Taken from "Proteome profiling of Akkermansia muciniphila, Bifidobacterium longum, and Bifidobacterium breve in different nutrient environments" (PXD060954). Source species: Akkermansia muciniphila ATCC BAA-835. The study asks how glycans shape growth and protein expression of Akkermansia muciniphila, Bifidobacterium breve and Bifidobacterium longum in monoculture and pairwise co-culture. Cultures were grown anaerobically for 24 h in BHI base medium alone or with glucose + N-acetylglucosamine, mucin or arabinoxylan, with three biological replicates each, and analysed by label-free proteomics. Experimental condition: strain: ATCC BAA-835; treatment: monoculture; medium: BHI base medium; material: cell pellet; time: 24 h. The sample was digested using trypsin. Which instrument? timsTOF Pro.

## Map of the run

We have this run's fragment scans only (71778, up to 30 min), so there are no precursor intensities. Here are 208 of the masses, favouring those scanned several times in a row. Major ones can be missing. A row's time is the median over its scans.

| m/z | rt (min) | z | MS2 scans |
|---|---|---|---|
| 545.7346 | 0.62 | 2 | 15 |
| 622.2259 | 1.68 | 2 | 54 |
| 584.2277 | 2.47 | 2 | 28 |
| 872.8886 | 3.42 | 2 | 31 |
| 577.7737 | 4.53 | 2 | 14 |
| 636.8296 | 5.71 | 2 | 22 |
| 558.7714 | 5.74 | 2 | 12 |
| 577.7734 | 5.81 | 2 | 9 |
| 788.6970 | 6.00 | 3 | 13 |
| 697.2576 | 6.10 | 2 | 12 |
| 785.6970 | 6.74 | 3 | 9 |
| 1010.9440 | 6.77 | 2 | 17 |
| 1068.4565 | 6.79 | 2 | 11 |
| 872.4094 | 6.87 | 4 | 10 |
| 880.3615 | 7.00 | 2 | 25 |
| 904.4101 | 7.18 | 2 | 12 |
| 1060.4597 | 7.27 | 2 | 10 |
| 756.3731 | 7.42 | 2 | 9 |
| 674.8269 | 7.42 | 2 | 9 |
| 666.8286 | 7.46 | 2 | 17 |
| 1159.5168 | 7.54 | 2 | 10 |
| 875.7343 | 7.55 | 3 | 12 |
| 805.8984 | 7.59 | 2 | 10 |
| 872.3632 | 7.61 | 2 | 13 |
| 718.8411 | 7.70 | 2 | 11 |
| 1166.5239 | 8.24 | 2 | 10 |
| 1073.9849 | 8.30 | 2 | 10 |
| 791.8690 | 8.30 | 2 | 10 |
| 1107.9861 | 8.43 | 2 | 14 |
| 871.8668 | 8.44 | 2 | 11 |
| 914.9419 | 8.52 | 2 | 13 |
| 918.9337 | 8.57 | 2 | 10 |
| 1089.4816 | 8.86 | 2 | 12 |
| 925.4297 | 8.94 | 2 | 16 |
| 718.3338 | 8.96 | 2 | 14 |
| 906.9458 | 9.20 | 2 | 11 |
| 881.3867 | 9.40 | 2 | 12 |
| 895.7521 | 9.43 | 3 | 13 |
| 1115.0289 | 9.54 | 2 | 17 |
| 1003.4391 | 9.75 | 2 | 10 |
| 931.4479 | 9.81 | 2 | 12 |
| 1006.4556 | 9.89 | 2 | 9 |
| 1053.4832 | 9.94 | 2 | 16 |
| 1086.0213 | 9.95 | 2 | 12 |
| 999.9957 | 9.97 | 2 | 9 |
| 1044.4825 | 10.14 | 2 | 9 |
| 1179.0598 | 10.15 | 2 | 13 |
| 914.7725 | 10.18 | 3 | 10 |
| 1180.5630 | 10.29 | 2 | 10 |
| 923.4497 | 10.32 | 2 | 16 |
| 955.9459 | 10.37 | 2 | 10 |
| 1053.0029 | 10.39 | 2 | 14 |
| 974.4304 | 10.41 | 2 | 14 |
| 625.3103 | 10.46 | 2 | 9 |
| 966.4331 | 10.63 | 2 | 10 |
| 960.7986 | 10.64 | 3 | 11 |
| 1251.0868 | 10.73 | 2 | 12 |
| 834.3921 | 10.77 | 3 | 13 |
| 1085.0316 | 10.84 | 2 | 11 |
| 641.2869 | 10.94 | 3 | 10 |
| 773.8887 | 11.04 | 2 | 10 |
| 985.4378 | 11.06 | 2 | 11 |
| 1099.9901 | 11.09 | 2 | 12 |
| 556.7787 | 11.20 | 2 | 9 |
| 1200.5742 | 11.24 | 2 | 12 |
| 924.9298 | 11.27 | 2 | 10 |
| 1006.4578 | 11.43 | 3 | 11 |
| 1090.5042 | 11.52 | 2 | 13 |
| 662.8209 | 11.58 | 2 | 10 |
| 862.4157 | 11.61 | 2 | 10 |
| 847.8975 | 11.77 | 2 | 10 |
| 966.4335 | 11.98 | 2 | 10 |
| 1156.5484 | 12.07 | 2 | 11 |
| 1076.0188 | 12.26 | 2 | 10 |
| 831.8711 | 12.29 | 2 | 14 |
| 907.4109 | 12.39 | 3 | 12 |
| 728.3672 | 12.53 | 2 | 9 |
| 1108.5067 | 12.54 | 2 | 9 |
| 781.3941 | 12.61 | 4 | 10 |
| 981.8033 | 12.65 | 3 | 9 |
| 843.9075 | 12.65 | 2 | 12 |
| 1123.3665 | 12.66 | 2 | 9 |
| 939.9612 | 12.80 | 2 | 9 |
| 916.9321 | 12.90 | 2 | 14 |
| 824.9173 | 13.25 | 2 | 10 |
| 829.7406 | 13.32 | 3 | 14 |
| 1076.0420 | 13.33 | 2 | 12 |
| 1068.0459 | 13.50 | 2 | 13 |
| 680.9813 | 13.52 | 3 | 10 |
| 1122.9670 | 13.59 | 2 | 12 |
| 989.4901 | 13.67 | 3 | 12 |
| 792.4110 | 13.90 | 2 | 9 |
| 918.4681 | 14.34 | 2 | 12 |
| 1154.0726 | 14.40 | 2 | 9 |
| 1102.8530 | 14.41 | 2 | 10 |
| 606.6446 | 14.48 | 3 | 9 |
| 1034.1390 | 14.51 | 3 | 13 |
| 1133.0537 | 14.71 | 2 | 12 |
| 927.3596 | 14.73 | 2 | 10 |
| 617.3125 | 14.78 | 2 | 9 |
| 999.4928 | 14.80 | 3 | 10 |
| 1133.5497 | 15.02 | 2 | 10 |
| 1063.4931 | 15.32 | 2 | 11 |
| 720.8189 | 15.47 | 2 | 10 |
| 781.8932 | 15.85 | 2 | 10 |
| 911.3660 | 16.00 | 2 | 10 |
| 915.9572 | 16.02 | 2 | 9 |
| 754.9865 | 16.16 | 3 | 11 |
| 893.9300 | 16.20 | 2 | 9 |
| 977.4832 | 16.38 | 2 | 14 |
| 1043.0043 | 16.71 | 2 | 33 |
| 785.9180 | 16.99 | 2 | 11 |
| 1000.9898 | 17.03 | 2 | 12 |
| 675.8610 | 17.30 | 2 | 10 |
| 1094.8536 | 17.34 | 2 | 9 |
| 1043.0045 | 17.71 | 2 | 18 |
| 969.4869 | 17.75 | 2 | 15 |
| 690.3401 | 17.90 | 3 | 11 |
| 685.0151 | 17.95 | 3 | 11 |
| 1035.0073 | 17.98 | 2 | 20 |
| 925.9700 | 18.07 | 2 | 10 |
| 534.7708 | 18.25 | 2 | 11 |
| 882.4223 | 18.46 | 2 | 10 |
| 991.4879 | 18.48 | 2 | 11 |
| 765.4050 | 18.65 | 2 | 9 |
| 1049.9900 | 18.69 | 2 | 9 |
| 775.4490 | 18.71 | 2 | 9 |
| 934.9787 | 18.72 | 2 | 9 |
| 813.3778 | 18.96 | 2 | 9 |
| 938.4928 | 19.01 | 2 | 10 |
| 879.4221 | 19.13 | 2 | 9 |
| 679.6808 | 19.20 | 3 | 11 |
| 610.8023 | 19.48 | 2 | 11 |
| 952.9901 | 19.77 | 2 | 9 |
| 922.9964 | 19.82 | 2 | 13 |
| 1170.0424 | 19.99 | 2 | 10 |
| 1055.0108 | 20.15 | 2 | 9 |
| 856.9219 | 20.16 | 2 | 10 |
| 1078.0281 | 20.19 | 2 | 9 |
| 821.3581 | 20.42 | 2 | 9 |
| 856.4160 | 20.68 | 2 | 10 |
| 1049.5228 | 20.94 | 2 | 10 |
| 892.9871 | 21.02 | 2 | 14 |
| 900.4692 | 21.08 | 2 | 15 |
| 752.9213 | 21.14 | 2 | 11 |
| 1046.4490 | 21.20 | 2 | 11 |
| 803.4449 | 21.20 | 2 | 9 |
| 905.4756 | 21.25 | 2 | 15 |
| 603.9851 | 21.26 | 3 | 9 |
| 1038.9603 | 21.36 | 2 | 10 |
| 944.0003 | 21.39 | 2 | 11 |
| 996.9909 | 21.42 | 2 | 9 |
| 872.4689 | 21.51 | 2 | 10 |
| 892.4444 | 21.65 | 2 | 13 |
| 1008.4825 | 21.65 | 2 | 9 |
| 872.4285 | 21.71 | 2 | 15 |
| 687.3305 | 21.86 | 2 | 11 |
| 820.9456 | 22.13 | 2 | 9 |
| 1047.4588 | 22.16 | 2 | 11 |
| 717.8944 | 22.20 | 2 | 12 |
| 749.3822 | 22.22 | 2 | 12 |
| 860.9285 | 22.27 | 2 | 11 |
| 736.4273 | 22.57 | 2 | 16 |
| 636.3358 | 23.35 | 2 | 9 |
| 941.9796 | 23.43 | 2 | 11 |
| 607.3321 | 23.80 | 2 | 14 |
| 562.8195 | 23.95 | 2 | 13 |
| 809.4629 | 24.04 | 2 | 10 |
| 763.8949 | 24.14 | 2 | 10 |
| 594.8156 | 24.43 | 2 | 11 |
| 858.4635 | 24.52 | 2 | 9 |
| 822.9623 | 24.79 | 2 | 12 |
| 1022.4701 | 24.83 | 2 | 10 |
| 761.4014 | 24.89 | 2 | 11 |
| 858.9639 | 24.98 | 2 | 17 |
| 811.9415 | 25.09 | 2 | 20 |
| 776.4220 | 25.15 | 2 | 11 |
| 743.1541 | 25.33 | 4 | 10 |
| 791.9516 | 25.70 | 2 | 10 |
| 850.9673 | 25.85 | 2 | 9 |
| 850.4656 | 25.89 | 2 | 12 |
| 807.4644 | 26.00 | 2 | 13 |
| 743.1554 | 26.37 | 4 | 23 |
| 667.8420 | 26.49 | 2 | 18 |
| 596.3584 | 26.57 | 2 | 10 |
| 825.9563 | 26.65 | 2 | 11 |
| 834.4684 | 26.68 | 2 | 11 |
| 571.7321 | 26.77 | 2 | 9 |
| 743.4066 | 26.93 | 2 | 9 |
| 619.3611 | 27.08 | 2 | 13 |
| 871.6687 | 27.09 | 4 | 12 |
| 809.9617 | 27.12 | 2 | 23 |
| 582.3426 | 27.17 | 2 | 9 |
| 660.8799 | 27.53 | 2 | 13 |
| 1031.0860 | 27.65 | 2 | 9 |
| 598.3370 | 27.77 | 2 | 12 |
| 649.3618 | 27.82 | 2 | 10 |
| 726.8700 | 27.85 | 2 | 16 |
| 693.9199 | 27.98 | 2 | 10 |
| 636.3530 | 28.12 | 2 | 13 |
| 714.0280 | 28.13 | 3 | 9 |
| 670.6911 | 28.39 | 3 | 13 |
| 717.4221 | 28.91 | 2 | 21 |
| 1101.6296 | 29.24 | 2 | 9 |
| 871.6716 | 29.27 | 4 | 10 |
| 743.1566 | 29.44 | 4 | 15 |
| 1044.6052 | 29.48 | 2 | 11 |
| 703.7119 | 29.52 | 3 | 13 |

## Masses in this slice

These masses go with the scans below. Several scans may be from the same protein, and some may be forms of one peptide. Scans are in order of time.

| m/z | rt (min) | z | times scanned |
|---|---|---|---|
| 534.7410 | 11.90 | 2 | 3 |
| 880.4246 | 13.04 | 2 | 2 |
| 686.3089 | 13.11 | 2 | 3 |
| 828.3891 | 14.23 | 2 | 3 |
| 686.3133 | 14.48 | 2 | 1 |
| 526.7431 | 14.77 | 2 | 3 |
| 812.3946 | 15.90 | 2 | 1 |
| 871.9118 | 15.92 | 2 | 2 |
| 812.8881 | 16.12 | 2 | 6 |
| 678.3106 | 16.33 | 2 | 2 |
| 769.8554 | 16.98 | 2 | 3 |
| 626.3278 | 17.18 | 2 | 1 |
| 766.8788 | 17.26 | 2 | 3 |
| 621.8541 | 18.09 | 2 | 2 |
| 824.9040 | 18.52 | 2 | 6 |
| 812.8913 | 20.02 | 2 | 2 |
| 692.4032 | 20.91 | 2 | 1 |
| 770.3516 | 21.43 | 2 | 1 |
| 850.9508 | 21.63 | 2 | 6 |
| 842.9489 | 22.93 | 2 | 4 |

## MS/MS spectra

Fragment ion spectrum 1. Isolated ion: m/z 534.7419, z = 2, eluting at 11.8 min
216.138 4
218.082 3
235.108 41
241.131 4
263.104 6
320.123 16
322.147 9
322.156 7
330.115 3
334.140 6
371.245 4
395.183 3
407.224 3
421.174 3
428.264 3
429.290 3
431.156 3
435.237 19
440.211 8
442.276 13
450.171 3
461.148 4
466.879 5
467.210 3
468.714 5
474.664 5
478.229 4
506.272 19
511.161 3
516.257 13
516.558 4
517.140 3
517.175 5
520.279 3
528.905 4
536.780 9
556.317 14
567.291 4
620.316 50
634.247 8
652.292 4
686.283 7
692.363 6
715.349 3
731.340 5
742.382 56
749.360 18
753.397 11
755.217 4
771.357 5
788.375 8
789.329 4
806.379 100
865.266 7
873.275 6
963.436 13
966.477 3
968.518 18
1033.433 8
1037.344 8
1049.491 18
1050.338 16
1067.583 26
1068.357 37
Candidates:
1. DFGENAIM[+15.9949]R | 99%
Source protein: Protein RecA (recA, B2UPW5)
Fragment matches: [(235.108, "a2"), (263.104, "b2"), (320.123, "b3"), (322.156, "y2"), (334.140, "internal FGE"), (395.183, "y7-NH3(2+)"), (431.156, "b4-H2O"), (435.237, "y3"), (442.276, "y4-CH4SO"), (468.714, "y8-NH3(2+)"), (506.272, "y4"), (556.317, "y5-CH4SO"), (620.316, "y5"), (634.247, "b6"), (731.340, "y6-H2O"), (742.382, "y7-CH4SO"), (749.360, "y6"), (788.375, "y7-H2O"), (806.379, "y7")]

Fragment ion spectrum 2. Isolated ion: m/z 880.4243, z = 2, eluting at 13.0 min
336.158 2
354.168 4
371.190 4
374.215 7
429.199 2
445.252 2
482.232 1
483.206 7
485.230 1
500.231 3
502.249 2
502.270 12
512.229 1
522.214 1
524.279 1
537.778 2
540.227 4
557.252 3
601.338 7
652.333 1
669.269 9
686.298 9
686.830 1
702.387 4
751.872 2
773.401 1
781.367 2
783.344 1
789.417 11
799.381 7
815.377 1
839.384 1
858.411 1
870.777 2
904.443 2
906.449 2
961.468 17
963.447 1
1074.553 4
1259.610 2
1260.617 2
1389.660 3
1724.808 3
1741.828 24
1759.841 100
Candidates:
1. QELEGEIGDSTVGAQAR | 99%
Source protein: Protein RecA (recA, B2UPW5)
Fragment matches: [(354.168, "b3-NH3"), (371.190, "b3"), (374.215, "y3"), (429.199, "internal ELEG"), (445.252, "y4"), (483.206, "b4-NH3"), (500.231, "b4"), (502.270, "y5"), (537.778, "y11(2+)"), (540.227, "b5-NH3"), (557.252, "b5"), (601.338, "y6"), (669.269, "b6-NH3"), (686.298, "b6"), (702.387, "y7"), (751.872, "y15(2+)"), (781.367, "b7-H2O"), (789.417, "y8"), (799.381, "b7"), (839.384, "b8-NH3"), (904.443, "y9"), (961.468, "y10"), (1074.553, "y11"), (1260.617, "y13"), (1389.660, "y14"), (1759.841, "prec")]

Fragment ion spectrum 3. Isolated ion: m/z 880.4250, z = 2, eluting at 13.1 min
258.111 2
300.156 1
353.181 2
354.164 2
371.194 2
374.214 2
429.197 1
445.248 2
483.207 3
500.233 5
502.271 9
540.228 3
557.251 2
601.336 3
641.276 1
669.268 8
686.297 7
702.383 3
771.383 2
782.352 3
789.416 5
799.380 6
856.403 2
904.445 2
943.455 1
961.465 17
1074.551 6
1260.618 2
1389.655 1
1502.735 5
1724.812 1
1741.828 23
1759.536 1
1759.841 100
The same precursor as scan 2 and at about the same time. Recurring here: scan 2's y6, y7, y8, y9, y10, y11, y13 and y14.
Candidates:
1. QELEGEIGDSTVGAQAR | 99%
Source protein: Protein RecA (recA, B2UPW5)
Fragment matches: [(258.111, "b2"), (300.156, "internal LEG"), (353.181, "b3-H2O"), (354.164, "b3-NH3"), (371.194, "b3"), (374.214, "y3"), (429.197, "internal ELEG"), (445.248, "y4"), (483.207, "b4-NH3"), (500.233, "b4"), (502.271, "y5"), (540.228, "b5-NH3"), (557.251, "b5"), (601.336, "y6"), (669.268, "b6-NH3"), (686.297, "b6"), (702.383, "y7"), (771.383, "a7"), (782.352, "b7-NH3"), (789.416, "y8"), (799.380, "b7"), (856.403, "b8"), (904.445, "y9"), (943.455, "y10-H2O"), (961.465, "y10"), (1074.551, "y11"), (1260.618, "y13"), (1389.655, "y14"), (1502.735, "y15"), (1759.841, "prec")]

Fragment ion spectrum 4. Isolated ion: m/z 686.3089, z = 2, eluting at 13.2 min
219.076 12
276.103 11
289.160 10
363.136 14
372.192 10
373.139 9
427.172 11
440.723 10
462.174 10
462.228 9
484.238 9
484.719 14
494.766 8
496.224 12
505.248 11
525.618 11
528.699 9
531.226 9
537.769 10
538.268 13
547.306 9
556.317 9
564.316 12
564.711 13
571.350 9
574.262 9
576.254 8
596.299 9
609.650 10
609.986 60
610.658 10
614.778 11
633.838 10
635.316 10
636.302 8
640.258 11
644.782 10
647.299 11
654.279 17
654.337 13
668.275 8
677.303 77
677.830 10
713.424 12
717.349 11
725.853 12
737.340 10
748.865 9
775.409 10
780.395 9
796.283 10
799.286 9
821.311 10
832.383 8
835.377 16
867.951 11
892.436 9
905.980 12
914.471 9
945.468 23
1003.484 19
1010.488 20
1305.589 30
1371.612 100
Candidates:
1. GSMSSM[+15.9949]DLSAIEK | 90%
Source protein: Type III restriction protein res subunit (Amuc_1522, B2ULF6)
Fragment matches: [(276.103, "b3"), (363.136, "b4"), (505.248, "y9(2+)"), (547.306, "y5"), (677.303, "prec-H2O(2+)"), (775.409, "y7"), (1371.612, "prec")]

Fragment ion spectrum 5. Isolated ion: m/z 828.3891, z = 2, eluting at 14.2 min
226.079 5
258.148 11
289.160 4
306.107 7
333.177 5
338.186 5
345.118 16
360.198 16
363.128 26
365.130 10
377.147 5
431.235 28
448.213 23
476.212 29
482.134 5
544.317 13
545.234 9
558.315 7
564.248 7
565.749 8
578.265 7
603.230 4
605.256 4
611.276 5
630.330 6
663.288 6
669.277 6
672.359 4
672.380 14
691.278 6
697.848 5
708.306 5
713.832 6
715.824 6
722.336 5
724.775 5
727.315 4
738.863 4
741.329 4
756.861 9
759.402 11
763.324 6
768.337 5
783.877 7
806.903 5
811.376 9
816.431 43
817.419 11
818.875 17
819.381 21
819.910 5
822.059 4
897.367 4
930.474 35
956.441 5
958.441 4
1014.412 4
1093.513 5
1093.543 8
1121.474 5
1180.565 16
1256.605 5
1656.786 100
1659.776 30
Candidates:
1. GSW[+31.9898]ISYNGSQIAQGR | 85%
Source protein: Protein RecA (recA, B2UPW5)
Fragment matches: [(306.107, "internal SW[+31.9898]"), (345.118, "b3-H2O"), (360.198, "y3"), (363.128, "b3"), (431.235, "y4"), (476.212, "b4"), (544.317, "y5"), (545.234, "b5-H2O"), (672.380, "y6"), (708.306, "b6-H2O"), (759.402, "y7"), (816.431, "y8"), (819.381, "prec-H2O(2+)"), (897.367, "b8"), (930.474, "y9"), (1093.543, "y10"), (1180.565, "y11")]

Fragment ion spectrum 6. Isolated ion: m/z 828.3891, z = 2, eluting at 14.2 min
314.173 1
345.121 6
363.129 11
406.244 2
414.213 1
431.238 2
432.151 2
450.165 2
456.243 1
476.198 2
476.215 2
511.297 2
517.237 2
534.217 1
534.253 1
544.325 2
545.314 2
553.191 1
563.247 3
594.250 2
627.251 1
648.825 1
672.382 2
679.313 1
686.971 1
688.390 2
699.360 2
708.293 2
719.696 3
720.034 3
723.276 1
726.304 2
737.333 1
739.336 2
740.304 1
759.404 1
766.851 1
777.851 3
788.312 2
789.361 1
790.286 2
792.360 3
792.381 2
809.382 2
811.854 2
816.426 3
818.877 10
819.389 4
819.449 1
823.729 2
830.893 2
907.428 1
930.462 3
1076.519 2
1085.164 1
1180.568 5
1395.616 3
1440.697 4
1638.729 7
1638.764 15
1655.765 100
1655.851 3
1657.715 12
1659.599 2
The same precursor as scan 5 and at about the same time. Recurring here: that scan's b4, y4, y5, y6, y7, y8, y9 and y11.
Candidates:
1. GSW[+31.9898]ISYNGSQIAQGR | 85%
Source protein: Protein RecA (recA, B2UPW5)
Fragment matches: [(345.121, "b3-H2O"), (363.129, "b3"), (414.213, "y4-NH3"), (431.238, "y4"), (476.215, "b4"), (544.325, "y5"), (563.247, "b5"), (672.382, "y6"), (708.293, "b6-H2O"), (726.304, "b6"), (759.404, "y7"), (816.426, "y8"), (819.389, "prec-H2O(2+)"), (930.462, "y9"), (1076.519, "y10-NH3"), (1180.568, "y11"), (1655.765, "prec")]

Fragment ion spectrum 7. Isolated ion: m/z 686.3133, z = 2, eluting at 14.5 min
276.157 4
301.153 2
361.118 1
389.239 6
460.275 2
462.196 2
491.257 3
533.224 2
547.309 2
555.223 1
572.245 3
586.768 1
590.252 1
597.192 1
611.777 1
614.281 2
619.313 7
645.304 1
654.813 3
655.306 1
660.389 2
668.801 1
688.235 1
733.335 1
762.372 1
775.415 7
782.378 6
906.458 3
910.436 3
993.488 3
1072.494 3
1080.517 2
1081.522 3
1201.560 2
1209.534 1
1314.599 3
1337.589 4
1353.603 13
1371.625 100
Candidates:
1. GSM[+15.9949]SSMDLSAIEK | 90%
Source protein: Type III restriction protein res subunit (Amuc_1522, B2ULF6)
Fragment matches: [(276.157, "y2"), (361.118, "b4-H2O"), (389.239, "y3"), (460.275, "y4"), (547.309, "y5"), (597.192, "b6"), (614.281, "y11(2+)"), (660.389, "y6"), (775.415, "y7"), (906.458, "y8"), (993.488, "y9"), (1080.517, "y10"), (1209.534, "y11-H2O"), (1314.599, "y12")]

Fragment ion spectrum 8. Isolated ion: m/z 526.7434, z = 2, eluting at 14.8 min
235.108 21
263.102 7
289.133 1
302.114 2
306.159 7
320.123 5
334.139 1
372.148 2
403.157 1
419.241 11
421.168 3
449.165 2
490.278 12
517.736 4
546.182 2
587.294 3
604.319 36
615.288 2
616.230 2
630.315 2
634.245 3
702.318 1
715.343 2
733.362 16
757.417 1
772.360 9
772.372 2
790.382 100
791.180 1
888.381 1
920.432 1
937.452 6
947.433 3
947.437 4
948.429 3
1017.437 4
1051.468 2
Relative to scan 1, this peptide measures about 16.00 Da lighter. Recurring here: that scan's b2, b3 and b6. Shifted by that mass: that scan's y2 to 306.159, y3 to 419.241, y4 to 490.278, y5 to 604.319, y6 to 733.362.
Candidates:
1. DFGENAIMR | 99%
Source protein: Protein RecA (recA, B2UPW5)
Fragment matches: [(235.108, "a2"), (263.102, "b2"), (289.133, "y2-NH3"), (302.114, "b3-H2O"), (306.159, "y2"), (320.123, "b3"), (334.139, "internal FGE"), (372.148, "internal GENA"), (419.241, "y3"), (421.168, "a4"), (449.165, "b4"), (490.278, "y4"), (517.736, "prec-H2O(2+)"), (546.182, "b5-NH3"), (587.294, "y5-NH3"), (604.319, "y5"), (616.230, "b6-H2O"), (634.245, "b6"), (733.362, "y6"), (772.372, "y7-H2O"), (790.382, "y7"), (920.432, "y8-NH3"), (937.452, "y8")]

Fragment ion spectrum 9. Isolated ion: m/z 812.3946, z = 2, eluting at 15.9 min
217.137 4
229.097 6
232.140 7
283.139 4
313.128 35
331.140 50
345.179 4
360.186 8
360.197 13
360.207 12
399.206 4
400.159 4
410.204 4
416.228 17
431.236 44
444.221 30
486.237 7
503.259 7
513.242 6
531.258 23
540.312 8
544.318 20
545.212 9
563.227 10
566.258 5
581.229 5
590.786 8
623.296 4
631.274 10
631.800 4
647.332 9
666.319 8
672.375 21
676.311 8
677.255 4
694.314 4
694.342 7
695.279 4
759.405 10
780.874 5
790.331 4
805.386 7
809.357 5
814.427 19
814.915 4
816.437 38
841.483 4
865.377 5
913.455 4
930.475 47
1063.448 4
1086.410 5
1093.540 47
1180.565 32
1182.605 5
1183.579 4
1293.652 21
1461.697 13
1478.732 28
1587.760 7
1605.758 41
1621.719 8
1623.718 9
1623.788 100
Compared with scan 5, the neutral mass is about 31.99 Da lighter. Recurring here: that scan's y4, y5, y6, y7, y8, y9, y10 and y11. Moved by the same mass: that scan's b3 to 331.140, b4 to 444.221, b8 to 865.377.
Candidates:
1. GSWISYNGSQIAQGR | 99%
Source protein: Protein RecA (recA, B2UPW5)
Fragment matches: [(232.140, "y2"), (313.128, "b3-H2O"), (331.140, "b3"), (360.197, "y3"), (416.228, "a4"), (431.236, "y4"), (444.221, "b4"), (503.259, "a5"), (513.242, "b5-H2O"), (531.258, "b5"), (544.318, "y5"), (590.786, "y11(2+)"), (647.332, "y12(2+)"), (666.319, "a6"), (672.375, "y6"), (676.311, "b6-H2O"), (694.314, "b6"), (759.405, "y7"), (816.437, "y8"), (865.377, "b8"), (913.455, "y9-NH3"), (930.475, "y9"), (1063.448, "b10-NH3"), (1093.540, "y10"), (1180.565, "y11"), (1293.652, "y12"), (1461.697, "y13-H2O"), (1623.788, "prec")]

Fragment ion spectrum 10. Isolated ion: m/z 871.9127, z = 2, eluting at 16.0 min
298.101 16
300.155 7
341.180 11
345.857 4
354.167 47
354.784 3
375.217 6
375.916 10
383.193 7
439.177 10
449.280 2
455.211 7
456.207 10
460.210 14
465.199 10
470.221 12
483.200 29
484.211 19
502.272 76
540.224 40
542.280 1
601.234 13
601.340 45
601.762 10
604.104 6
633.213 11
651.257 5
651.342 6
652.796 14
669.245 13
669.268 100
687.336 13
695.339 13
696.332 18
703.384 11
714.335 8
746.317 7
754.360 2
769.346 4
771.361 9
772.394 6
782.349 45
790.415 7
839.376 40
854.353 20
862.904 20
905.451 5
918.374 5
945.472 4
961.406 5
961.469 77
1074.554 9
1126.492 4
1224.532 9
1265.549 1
Relative to scan 2, this peptide measures about 17.02 Da lighter. Shared peaks include scan 2's y5, y6, y10 and y11. Moved by the same mass: that scan's b3 to 354.167, b4 to 483.200, b5 to 540.224, b6 to 669.268, b7 to 782.349.
Candidates:
1. [-17.0265]-QELEGEIGDSTVGAQAR | 99%
Source protein: Protein RecA (recA, B2UPW5)
Fragment matches: [(300.155, "internal LEG"), (354.167, "b3"), (455.211, "a4"), (465.199, "b4-H2O"), (483.200, "b4"), (502.272, "y5"), (540.224, "b5"), (601.340, "y6"), (651.257, "b6-H2O"), (669.268, "b6"), (695.339, "y14(2+)"), (754.360, "a7"), (772.394, "y8-NH3"), (782.349, "b7"), (839.376, "b8"), (862.904, "prec-H2O(2+)"), (961.469, "y10"), (1074.554, "y11"), (1224.532, "b12-NH3")]

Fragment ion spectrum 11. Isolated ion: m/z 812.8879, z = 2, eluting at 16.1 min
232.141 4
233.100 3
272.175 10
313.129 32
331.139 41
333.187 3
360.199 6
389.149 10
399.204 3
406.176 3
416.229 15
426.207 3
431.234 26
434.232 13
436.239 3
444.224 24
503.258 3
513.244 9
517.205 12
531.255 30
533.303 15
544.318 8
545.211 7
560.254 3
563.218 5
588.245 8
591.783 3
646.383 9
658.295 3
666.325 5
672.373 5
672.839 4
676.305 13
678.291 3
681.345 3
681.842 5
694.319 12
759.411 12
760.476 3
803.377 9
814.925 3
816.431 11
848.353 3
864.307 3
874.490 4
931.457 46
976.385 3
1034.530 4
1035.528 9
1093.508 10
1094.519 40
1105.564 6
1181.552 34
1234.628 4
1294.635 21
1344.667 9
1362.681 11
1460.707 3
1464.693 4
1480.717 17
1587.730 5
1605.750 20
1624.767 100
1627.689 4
Relative to scan 9, this peptide measures about 0.99 Da heavier. Shared peaks include scan 9's b6, y2, y3, y4, y5, y6, y7 and y8. Moved by the same mass: that scan's y9 to 931.457, y10 to 1094.519, y11 to 1181.552, y12 to 1294.635.
Candidates:
1. GSWISYN[+0.9840]GSQIAQGR | 99%
Source protein: Protein RecA (recA, B2UPW5)
Fragment matches: [(232.141, "y2"), (313.129, "b3-H2O"), (331.139, "b3"), (360.199, "y3"), (416.229, "a4"), (431.234, "y4"), (444.224, "b4"), (503.258, "a5"), (513.244, "b5-H2O"), (531.255, "b5"), (544.318, "y5"), (666.325, "a6"), (672.373, "y6"), (676.305, "b6-H2O"), (694.319, "b6"), (759.411, "y7"), (816.431, "y8"), (848.353, "b8-H2O"), (931.457, "y9"), (1094.519, "y10"), (1181.552, "y11"), (1294.635, "y12"), (1480.717, "y13"), (1624.767, "prec")]

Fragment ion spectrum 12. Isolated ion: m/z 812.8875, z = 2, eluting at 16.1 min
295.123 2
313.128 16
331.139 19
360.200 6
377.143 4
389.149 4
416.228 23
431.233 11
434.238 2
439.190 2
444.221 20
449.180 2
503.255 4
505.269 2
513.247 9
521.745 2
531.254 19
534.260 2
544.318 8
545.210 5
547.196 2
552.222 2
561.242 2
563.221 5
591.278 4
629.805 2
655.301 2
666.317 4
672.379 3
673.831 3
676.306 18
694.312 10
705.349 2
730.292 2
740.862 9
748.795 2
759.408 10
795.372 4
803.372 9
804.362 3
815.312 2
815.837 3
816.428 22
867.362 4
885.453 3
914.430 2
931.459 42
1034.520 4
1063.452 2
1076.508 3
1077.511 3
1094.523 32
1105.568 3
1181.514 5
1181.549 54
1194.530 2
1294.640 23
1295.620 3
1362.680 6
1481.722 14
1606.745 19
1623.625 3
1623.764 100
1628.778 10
Same precursor as scan 11 and at about the same time. Shared peaks include that scan's y5, y6, y7, y8, y9, y10, y11 and y12.
Candidates:
1. GSWISYN[+0.9840]GSQIAQGR | 99%
Source protein: Protein RecA (recA, B2UPW5)
Fragment matches: [(313.128, "b3-H2O"), (331.139, "b3"), (360.200, "y3"), (416.228, "a4"), (431.233, "y4"), (444.221, "b4"), (513.247, "b5-H2O"), (531.254, "b5"), (544.318, "y5"), (591.278, "y11(2+)"), (672.379, "y6"), (676.306, "b6-H2O"), (694.312, "b6"), (740.862, "y13(2+)"), (759.408, "y7"), (804.362, "prec-NH3(2+)"), (816.428, "y8"), (914.430, "y9-NH3"), (931.459, "y9"), (1063.452, "b10-H2O"), (1076.508, "y10-H2O"), (1077.511, "y10-NH3"), (1094.523, "y10"), (1181.549, "y11"), (1194.530, "b11"), (1294.640, "y12")]

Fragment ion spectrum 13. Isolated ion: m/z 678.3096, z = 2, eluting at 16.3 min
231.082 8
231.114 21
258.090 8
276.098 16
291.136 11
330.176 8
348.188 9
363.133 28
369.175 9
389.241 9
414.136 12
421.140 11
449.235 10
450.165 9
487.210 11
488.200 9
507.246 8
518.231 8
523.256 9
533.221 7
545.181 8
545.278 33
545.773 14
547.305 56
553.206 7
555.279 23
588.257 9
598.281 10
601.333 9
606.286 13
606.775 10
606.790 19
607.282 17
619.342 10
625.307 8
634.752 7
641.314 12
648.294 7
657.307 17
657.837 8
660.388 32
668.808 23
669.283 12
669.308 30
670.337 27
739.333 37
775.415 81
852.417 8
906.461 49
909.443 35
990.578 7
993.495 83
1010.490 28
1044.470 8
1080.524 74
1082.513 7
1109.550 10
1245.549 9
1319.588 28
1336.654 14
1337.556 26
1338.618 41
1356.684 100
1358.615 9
Against scan 4, the neutral mass is about 16.00 Da lighter. The peaks in common include that scan's b3, b4, y5 and y7.
Candidates:
1. GSMSSMDLSAIEK | 99%
Source protein: Type III restriction protein res subunit (Amuc_1522, B2ULF6)
Fragment matches: [(258.090, "b3-H2O"), (276.098, "b3"), (363.133, "b4"), (389.241, "y3"), (421.140, "internal SSMD"), (450.165, "b5"), (547.305, "y5"), (606.286, "y11(2+)"), (606.790, "y11(2+) 13C"), (660.388, "y6"), (669.308, "prec-H2O(2+)"), (775.415, "y7"), (906.461, "y8"), (993.495, "y9"), (1080.524, "y10")]

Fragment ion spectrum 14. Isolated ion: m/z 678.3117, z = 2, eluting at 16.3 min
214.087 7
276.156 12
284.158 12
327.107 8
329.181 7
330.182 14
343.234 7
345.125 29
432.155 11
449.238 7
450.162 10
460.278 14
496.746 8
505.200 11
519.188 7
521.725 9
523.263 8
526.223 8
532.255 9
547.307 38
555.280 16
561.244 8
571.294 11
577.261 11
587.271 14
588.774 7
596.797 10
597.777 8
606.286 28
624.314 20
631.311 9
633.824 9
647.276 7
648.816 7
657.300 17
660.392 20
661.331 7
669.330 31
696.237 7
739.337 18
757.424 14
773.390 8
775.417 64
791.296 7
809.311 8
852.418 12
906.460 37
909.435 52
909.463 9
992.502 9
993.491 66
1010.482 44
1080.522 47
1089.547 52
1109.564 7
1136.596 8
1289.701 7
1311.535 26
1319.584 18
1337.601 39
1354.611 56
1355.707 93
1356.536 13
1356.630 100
The same precursor as scan 13 and at about the same time. Shared peaks include that scan's b5, y5, y6, y7, y8, y9, y10 and y11(2+).
Candidates:
1. GSMSSMDLSAIEK | 99%
Source protein: Type III restriction protein res subunit (Amuc_1522, B2ULF6)
Fragment matches: [(276.156, "y2"), (345.125, "b4-H2O"), (432.155, "b5-H2O"), (450.162, "b5"), (460.278, "y4"), (532.255, "y10-NH3(2+)"), (547.307, "y5"), (597.777, "y11-NH3(2+)"), (606.286, "y11(2+)"), (660.392, "y6"), (696.237, "b7"), (775.417, "y7"), (791.296, "b8-H2O"), (809.311, "b8"), (906.460, "y8"), (993.491, "y9"), (1080.522, "y10")]

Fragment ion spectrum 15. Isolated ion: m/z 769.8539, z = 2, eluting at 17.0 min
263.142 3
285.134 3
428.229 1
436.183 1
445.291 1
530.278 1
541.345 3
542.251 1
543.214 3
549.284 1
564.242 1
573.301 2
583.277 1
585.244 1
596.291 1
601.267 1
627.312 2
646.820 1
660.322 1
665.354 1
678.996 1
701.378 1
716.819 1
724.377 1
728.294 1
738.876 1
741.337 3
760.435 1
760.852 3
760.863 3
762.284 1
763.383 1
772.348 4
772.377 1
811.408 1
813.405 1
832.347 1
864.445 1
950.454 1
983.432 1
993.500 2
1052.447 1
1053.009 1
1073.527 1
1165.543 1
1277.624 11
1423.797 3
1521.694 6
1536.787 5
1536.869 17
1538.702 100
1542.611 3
Candidates:
1. HFEENASPASFFR | 90%
Source protein: Glycosyl transferase family 2 (Amuc_0757, B2UQ58)
Fragment matches: [(285.134, "b2"), (543.214, "b4"), (627.312, "y5"), (724.377, "y6"), (728.294, "b6"), (760.852, "prec-H2O(2+)"), (811.408, "y7"), (864.445, "y8-H2O"), (983.432, "b9"), (1052.447, "b10-H2O"), (1538.702, "prec")]

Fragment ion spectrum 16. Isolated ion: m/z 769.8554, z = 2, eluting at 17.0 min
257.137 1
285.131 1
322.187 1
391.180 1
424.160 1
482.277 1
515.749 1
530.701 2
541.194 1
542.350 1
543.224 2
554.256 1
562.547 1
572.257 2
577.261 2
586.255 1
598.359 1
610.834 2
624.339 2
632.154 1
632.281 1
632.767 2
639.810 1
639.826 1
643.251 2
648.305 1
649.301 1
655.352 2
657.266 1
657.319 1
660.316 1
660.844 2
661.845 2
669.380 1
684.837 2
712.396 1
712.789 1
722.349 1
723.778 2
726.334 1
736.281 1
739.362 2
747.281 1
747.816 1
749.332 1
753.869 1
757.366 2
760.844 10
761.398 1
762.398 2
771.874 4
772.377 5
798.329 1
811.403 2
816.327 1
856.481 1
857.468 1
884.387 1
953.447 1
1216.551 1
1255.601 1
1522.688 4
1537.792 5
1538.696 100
The same precursor as scan 15 and at about the same time. Recurring here: that scan's b2, b4 and y7.
Candidates:
1. HFEENASPASFFR | 90%
Source protein: Glycosyl transferase family 2 (Amuc_0757, B2UQ58)
Fragment matches: [(257.137, "a2"), (285.131, "b2"), (322.187, "y2"), (543.224, "b4"), (554.256, "y10-H2O(2+)"), (657.266, "b5"), (760.844, "prec-H2O(2+)"), (811.403, "y7"), (1538.696, "prec")]

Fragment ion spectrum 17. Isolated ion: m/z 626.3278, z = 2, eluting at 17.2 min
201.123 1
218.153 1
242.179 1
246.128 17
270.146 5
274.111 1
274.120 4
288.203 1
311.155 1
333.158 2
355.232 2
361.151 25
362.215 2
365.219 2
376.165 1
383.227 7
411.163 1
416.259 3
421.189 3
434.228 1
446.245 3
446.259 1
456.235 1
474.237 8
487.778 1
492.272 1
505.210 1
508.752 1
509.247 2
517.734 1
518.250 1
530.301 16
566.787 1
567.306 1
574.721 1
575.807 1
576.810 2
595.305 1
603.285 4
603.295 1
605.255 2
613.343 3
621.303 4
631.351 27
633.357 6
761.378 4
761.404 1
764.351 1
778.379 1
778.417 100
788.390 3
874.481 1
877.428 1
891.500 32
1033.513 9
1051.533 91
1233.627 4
Candidates:
1. TVC[+57.0215]IFTNQIR | 99%
Source protein: Protein RecA (recA, B2UPW5)
Fragment matches: [(201.123, "b2"), (246.128, "internal C[+57.0215]I-CO"), (274.120, "internal C[+57.0215]I"), (288.203, "y2"), (333.158, "a3"), (361.151, "b3"), (416.259, "y3"), (421.189, "internal C[+57.0215]IF"), (446.245, "a4"), (446.259, "y7(2+)"), (456.235, "b4-H2O"), (474.237, "b4"), (530.301, "y4"), (575.807, "y9(2+)"), (603.295, "b5-H2O"), (613.343, "y5-H2O"), (621.303, "b5"), (631.351, "y5"), (761.404, "y6-NH3"), (778.417, "y6"), (874.481, "y7-NH3"), (891.500, "y7"), (1033.513, "y8-H2O"), (1051.533, "y8")]

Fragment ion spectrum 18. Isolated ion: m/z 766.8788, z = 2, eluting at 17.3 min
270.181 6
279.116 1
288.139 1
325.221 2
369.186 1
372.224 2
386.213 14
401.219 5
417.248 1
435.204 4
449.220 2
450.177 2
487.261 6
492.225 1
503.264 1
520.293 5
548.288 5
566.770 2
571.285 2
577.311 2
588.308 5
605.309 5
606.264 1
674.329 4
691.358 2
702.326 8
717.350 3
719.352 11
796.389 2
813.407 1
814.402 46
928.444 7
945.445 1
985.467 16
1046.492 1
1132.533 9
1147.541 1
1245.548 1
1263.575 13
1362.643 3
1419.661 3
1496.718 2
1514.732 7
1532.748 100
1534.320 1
Candidates:
1. IGVMFGNPETTPGGR | 99%
Source protein: Protein RecA (recA, B2UPW5)
Fragment matches: [(270.181, "b3"), (279.116, "internal MF"), (288.139, "internal GVM"), (369.186, "y4-NH3"), (386.213, "y4"), (401.219, "b4"), (435.204, "internal GVMF"), (450.177, "internal MFGN"), (487.261, "y5"), (520.293, "a5"), (548.288, "b5"), (566.770, "y11(2+)"), (571.285, "y6-NH3"), (577.311, "a6"), (588.308, "y6"), (605.309, "b6"), (691.358, "a7"), (702.326, "b7-NH3"), (717.350, "y7"), (719.352, "b7"), (796.389, "y8-H2O"), (814.402, "y8"), (928.444, "y9"), (945.445, "b9"), (985.467, "y10"), (1046.492, "b10"), (1132.533, "y11"), (1147.541, "b11"), (1263.575, "y12"), (1362.643, "y13"), (1419.661, "y14"), (1532.748, "prec")]

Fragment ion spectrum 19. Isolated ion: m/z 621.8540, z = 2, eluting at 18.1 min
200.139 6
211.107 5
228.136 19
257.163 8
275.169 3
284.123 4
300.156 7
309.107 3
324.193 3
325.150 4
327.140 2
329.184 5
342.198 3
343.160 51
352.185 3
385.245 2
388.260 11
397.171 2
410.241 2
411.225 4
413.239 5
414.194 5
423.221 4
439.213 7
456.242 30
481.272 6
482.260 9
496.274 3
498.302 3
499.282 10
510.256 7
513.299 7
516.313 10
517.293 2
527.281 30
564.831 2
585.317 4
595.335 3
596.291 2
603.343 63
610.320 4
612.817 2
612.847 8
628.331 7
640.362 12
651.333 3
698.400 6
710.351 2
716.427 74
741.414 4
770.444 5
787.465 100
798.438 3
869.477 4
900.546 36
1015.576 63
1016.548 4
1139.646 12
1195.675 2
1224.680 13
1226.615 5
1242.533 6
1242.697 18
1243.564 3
Candidates:
1. NLDLALSQIQK | 99%
Source protein: Protein RecA (recA, B2UPW5)
Fragment matches: [(200.139, "a2"), (211.107, "b2-NH3"), (228.136, "b2"), (275.169, "y2"), (300.156, "internal DLA"), (325.150, "b3-H2O"), (329.184, "internal LSQ"), (343.160, "b3"), (385.245, "internal LALS"), (388.260, "y3"), (413.239, "internal LDLA"), (439.213, "b4-NH3"), (456.242, "b4"), (498.302, "y4-H2O"), (499.282, "y4-NH3"), (510.256, "b5-NH3"), (516.313, "y4"), (527.281, "b5"), (564.831, "y10(2+)"), (603.343, "y5"), (612.847, "prec-H2O(2+)"), (640.362, "b6"), (716.427, "y6"), (770.444, "y7-NH3"), (787.465, "y7"), (900.546, "y8"), (1015.576, "y9"), (1242.697, "prec")]

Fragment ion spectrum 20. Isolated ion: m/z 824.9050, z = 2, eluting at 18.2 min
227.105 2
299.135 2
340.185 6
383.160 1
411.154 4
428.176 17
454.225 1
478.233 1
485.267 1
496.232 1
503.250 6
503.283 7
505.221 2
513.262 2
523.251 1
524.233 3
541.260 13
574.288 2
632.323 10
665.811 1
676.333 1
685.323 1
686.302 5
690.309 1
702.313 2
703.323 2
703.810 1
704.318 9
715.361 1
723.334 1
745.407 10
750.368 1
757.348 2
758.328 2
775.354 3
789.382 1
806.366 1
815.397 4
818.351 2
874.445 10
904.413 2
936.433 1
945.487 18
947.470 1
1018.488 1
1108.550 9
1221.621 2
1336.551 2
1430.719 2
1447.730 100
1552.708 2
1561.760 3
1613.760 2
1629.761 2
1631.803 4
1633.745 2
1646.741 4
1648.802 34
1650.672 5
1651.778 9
Candidates:
1. SNPELYAEIEEQVK | 99%
Source protein: Protein RecA (recA, B2UPW5)
Fragment matches: [(299.135, "b3"), (340.185, "internal PEL"), (411.154, "b4-NH3"), (428.176, "b4"), (454.225, "internal NPEL"), (485.267, "y4-H2O"), (503.250, "internal PELY"), (503.283, "y4"), (513.262, "a5"), (523.251, "b5-H2O"), (524.233, "b5-NH3"), (541.260, "b5"), (574.288, "internal PELYA"), (632.323, "y5"), (676.333, "a6"), (686.302, "b6-H2O"), (703.323, "internal PELYAE"), (704.318, "b6"), (715.361, "y12-H2O(2+)"), (745.407, "y6"), (757.348, "b7-H2O"), (758.328, "b7-NH3"), (775.354, "b7"), (874.445, "y7"), (904.413, "b8"), (945.487, "y8"), (1108.550, "y9"), (1221.621, "y10"), (1430.719, "y12-NH3"), (1447.730, "y12"), (1561.760, "y13"), (1648.802, "prec")]

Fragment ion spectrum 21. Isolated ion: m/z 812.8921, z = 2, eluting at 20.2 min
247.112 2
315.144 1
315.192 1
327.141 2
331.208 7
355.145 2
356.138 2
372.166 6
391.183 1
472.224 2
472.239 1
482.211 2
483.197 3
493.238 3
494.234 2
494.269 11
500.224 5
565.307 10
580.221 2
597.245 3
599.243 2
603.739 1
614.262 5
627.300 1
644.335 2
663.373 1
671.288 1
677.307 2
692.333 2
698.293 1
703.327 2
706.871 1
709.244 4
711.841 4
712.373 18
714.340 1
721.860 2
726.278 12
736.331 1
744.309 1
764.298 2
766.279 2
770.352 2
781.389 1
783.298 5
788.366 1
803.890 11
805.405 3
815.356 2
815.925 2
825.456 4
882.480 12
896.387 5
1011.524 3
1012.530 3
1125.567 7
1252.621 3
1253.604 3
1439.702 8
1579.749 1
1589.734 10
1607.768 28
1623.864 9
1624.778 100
Candidates:
1. QGWQNEGLFAYGVR | 99%
Source protein: Glycosyl transferase family 2 (Amuc_0757, B2UQ58)
Fragment matches: [(315.144, "internal WQ"), (331.208, "y3"), (372.166, "b3"), (482.211, "b4-H2O"), (483.197, "b4-NH3"), (494.269, "y4"), (500.224, "b4"), (565.307, "y5"), (597.245, "b5-NH3"), (614.262, "b5"), (711.841, "y12-NH3(2+)"), (712.373, "y6"), (726.278, "b6-NH3"), (783.298, "b7-NH3"), (803.890, "prec-H2O(2+)"), (825.456, "y7"), (882.480, "y8"), (896.387, "b8-NH3"), (1011.524, "y9"), (1012.530, "y9 13C"), (1125.567, "y10"), (1439.702, "y12"), (1624.778, "prec")]

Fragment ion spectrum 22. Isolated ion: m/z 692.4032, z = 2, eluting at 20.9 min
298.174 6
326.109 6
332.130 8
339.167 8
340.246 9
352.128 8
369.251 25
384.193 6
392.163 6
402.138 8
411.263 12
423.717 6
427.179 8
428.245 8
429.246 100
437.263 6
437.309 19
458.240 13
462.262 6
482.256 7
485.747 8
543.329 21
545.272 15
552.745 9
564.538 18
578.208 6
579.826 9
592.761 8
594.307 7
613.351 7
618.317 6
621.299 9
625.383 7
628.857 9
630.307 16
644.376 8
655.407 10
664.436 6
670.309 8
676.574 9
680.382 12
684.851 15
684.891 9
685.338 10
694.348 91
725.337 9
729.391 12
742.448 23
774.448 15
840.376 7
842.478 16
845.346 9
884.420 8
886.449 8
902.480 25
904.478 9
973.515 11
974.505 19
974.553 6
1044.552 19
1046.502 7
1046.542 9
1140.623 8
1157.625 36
Candidates:
1. ILLAAC[+57.0215]SLLPGQK | 99%
Source protein: Glycosyl transferase family 2 (Amuc_0757, B2UQ58)
Fragment matches: [(369.251, "internal LLAA"), (411.263, "internal SLLP"), (429.246, "y4"), (655.407, "y6"), (729.391, "b7"), (742.448, "y7"), (842.478, "b8"), (902.480, "y8"), (973.515, "y9"), (1044.552, "y10"), (1140.623, "y11-NH3"), (1157.625, "y11")]

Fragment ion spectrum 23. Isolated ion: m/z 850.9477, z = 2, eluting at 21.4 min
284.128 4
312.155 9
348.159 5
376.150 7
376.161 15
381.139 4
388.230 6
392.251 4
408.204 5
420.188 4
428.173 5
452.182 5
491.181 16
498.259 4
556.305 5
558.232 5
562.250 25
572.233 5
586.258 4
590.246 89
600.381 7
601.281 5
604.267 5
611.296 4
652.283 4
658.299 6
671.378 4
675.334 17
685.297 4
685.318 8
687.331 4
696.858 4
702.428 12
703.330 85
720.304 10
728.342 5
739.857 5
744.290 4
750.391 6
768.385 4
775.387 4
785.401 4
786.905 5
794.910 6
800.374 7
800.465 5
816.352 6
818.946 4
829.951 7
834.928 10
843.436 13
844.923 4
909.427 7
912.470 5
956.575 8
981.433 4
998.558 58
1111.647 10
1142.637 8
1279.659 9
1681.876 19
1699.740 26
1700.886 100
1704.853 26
Candidates:
1. M[+15.9949]EVDVIPTGNLLIDR | 90%
Source protein: Protein RecA (recA, B2UPW5)
Fragment matches: [(312.155, "b3-CH4SO"), (348.159, "a3"), (376.150, "b3"), (491.181, "b4"), (562.250, "a5"), (572.233, "b5-H2O"), (590.246, "b5"), (675.334, "a6"), (685.318, "b6-H2O"), (703.330, "b6"), (800.374, "b7"), (800.465, "y7"), (818.946, "prec-CH4SO(2+)"), (998.558, "y9"), (1111.647, "y10"), (1700.886, "prec")]

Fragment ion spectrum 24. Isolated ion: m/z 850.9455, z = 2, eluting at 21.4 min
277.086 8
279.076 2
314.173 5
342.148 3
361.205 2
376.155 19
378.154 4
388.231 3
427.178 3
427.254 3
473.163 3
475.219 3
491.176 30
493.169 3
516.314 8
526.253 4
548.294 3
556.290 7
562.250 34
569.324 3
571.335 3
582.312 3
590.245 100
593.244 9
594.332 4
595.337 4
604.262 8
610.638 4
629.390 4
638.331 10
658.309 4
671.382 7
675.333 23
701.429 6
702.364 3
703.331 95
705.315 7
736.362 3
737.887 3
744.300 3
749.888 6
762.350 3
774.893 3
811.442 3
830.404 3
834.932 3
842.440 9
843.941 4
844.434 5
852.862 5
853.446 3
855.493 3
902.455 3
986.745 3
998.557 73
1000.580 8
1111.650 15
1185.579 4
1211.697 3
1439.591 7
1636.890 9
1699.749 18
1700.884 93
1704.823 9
The same precursor as scan 23 and at about the same time. The peaks in common include scan 23's b3, b4, b5, b6, y9 and y10.
Candidates:
1. M[+15.9949]EVDVIPTGNLLIDR | 99%
Source protein: Protein RecA (recA, B2UPW5)
Fragment matches: [(277.086, "b2"), (376.155, "b3"), (427.178, "b4-CH4SO"), (427.254, "internal VDVI"), (473.163, "b4-H2O"), (491.176, "b4"), (516.314, "y4"), (562.250, "a5"), (590.245, "b5"), (629.390, "y5"), (675.333, "a6"), (703.331, "b6"), (842.440, "prec-NH3(2+)"), (998.557, "y9"), (1111.650, "y10"), (1185.579, "b11"), (1700.884, "prec")]

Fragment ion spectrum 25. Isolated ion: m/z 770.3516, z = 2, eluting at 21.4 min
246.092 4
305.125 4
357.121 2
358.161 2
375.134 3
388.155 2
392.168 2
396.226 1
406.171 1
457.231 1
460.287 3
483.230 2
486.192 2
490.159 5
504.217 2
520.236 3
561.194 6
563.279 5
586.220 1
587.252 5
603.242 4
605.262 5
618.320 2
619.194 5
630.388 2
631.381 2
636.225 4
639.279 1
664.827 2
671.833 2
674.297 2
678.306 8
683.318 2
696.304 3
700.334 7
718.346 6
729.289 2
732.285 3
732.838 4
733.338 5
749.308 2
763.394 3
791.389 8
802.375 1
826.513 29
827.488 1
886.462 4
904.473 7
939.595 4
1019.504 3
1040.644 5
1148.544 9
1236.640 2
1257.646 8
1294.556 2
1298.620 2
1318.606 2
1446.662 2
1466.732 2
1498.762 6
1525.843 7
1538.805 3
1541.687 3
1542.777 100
Candidates:
1. VATYQDLIDEMNAG | 90%
Source protein: Type III restriction protein res subunit (Amuc_1522, B2ULF6)
Fragment matches: [(375.134, "y4-NH3"), (563.279, "b5"), (619.194, "y6-NH3"), (636.225, "y6"), (678.306, "b6"), (732.285, "y7-NH3"), (749.308, "y7"), (763.394, "a7"), (791.389, "b7"), (886.462, "b8-H2O"), (904.473, "b8"), (1019.504, "b9"), (1148.544, "b10"), (1446.662, "b13-H2O")]

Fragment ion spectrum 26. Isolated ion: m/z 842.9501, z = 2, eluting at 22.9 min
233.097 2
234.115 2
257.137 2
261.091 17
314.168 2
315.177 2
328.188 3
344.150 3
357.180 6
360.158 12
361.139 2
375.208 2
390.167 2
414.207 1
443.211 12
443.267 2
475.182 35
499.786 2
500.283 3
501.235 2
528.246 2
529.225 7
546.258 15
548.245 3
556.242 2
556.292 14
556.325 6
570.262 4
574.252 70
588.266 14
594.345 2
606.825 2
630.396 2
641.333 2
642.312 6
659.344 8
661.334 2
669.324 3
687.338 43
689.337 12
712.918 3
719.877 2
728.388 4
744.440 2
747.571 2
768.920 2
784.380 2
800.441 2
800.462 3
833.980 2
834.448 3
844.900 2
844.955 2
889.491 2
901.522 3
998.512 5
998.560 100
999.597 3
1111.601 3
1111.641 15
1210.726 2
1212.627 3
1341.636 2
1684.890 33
Compared with scan 24, the neutral mass is about 15.99 Da lighter. Shared peaks include that scan's y9 and y10. Shifted by that mass: scan 24's b2 to 261.091, b3 to 360.158, b4 to 475.182, b5 to 574.252, b6 to 687.338.
Candidates:
1. MEVDVIPTGNLLIDR | 99%
Source protein: Protein RecA (recA, B2UPW5)
Fragment matches: [(233.097, "a2"), (261.091, "b2"), (314.168, "internal VDV"), (328.188, "internal DVI"), (360.158, "b3"), (443.211, "internal EVDV"), (475.182, "b4"), (499.786, "y9(2+)"), (546.258, "a5"), (556.242, "b5-H2O"), (556.325, "y10(2+)"), (574.252, "b5"), (659.344, "a6"), (669.324, "b6-H2O"), (687.338, "b6"), (712.918, "y13(2+)"), (768.920, "y14-NH3(2+)"), (784.380, "b7"), (800.462, "y7"), (834.448, "prec-NH3(2+)"), (901.522, "y8"), (998.560, "y9"), (1111.641, "y10"), (1210.726, "y11"), (1684.890, "prec")]

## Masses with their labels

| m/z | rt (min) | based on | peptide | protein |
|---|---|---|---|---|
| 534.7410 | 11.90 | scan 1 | DFGENAIM[+15.9949]R | recA |
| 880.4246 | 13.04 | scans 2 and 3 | QELEGEIGDSTVGAQAR | recA |
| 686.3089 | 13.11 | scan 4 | GSMSSM[+15.9949]DLSAIEK | Type III restriction protein res subunit (B2ULF6) |
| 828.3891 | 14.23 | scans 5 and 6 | GSW[+31.9898]ISYNGSQIAQGR | recA |
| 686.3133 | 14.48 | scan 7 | GSM[+15.9949]SSMDLSAIEK | Type III restriction protein res subunit (B2ULF6) |
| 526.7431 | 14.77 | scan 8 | DFGENAIMR | recA |
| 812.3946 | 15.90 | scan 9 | GSWISYNGSQIAQGR | recA |
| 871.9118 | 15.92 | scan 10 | [-17.0265]-QELEGEIGDSTVGAQAR | recA |
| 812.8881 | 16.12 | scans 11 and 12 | GSWISYN[+0.9840]GSQIAQGR | recA |
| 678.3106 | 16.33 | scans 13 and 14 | GSMSSMDLSAIEK | Type III restriction protein res subunit (B2ULF6) |
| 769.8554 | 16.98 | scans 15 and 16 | HFEENASPASFFR | Glycosyl transferase family 2 (B2UQ58) |
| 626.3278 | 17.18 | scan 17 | TVC[+57.0215]IFTNQIR | recA |
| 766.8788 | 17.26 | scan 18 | IGVMFGNPETTPGGR | recA |
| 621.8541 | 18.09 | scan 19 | NLDLALSQIQK | recA |
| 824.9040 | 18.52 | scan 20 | SNPELYAEIEEQVK | recA |
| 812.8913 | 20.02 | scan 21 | QGWQNEGLFAYGVR | Glycosyl transferase family 2 (B2UQ58) |
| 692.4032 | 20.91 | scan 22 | ILLAAC[+57.0215]SLLPGQK | Glycosyl transferase family 2 (B2UQ58) |
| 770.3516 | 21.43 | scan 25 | VATYQDLIDEMNAG | Type III restriction protein res subunit (B2ULF6) |
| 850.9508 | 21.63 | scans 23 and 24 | M[+15.9949]EVDVIPTGNLLIDR | recA |
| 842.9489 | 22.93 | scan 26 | MEVDVIPTGNLLIDR | recA |

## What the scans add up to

- Scans 1, 2, 3, 5, 6, 8, 9, 10, 11, 12, 17, 18, 19, 20, 23, 24 and 26: 8 peptides of Protein RecA (recA, B2UPW5). These scans cover residues 21-40, 47-61, 165-181, 199-208, 211-225, 301-315 and 324-337 of its 346 residues.
- Scans 4, 7, 13, 14 and 25: 2 peptides of Type III restriction protein res subunit (Amuc_1522, B2ULF6). These scans cover residues 960-972 and 995-1008 of its 1008 residues.
- Scans 15, 16, 21 and 22: 3 peptides of Glycosyl transferase family 2 (Amuc_0757, B2UQ58). These scans cover residues 140-152, 251-264 and 332-344 of its 384 residues.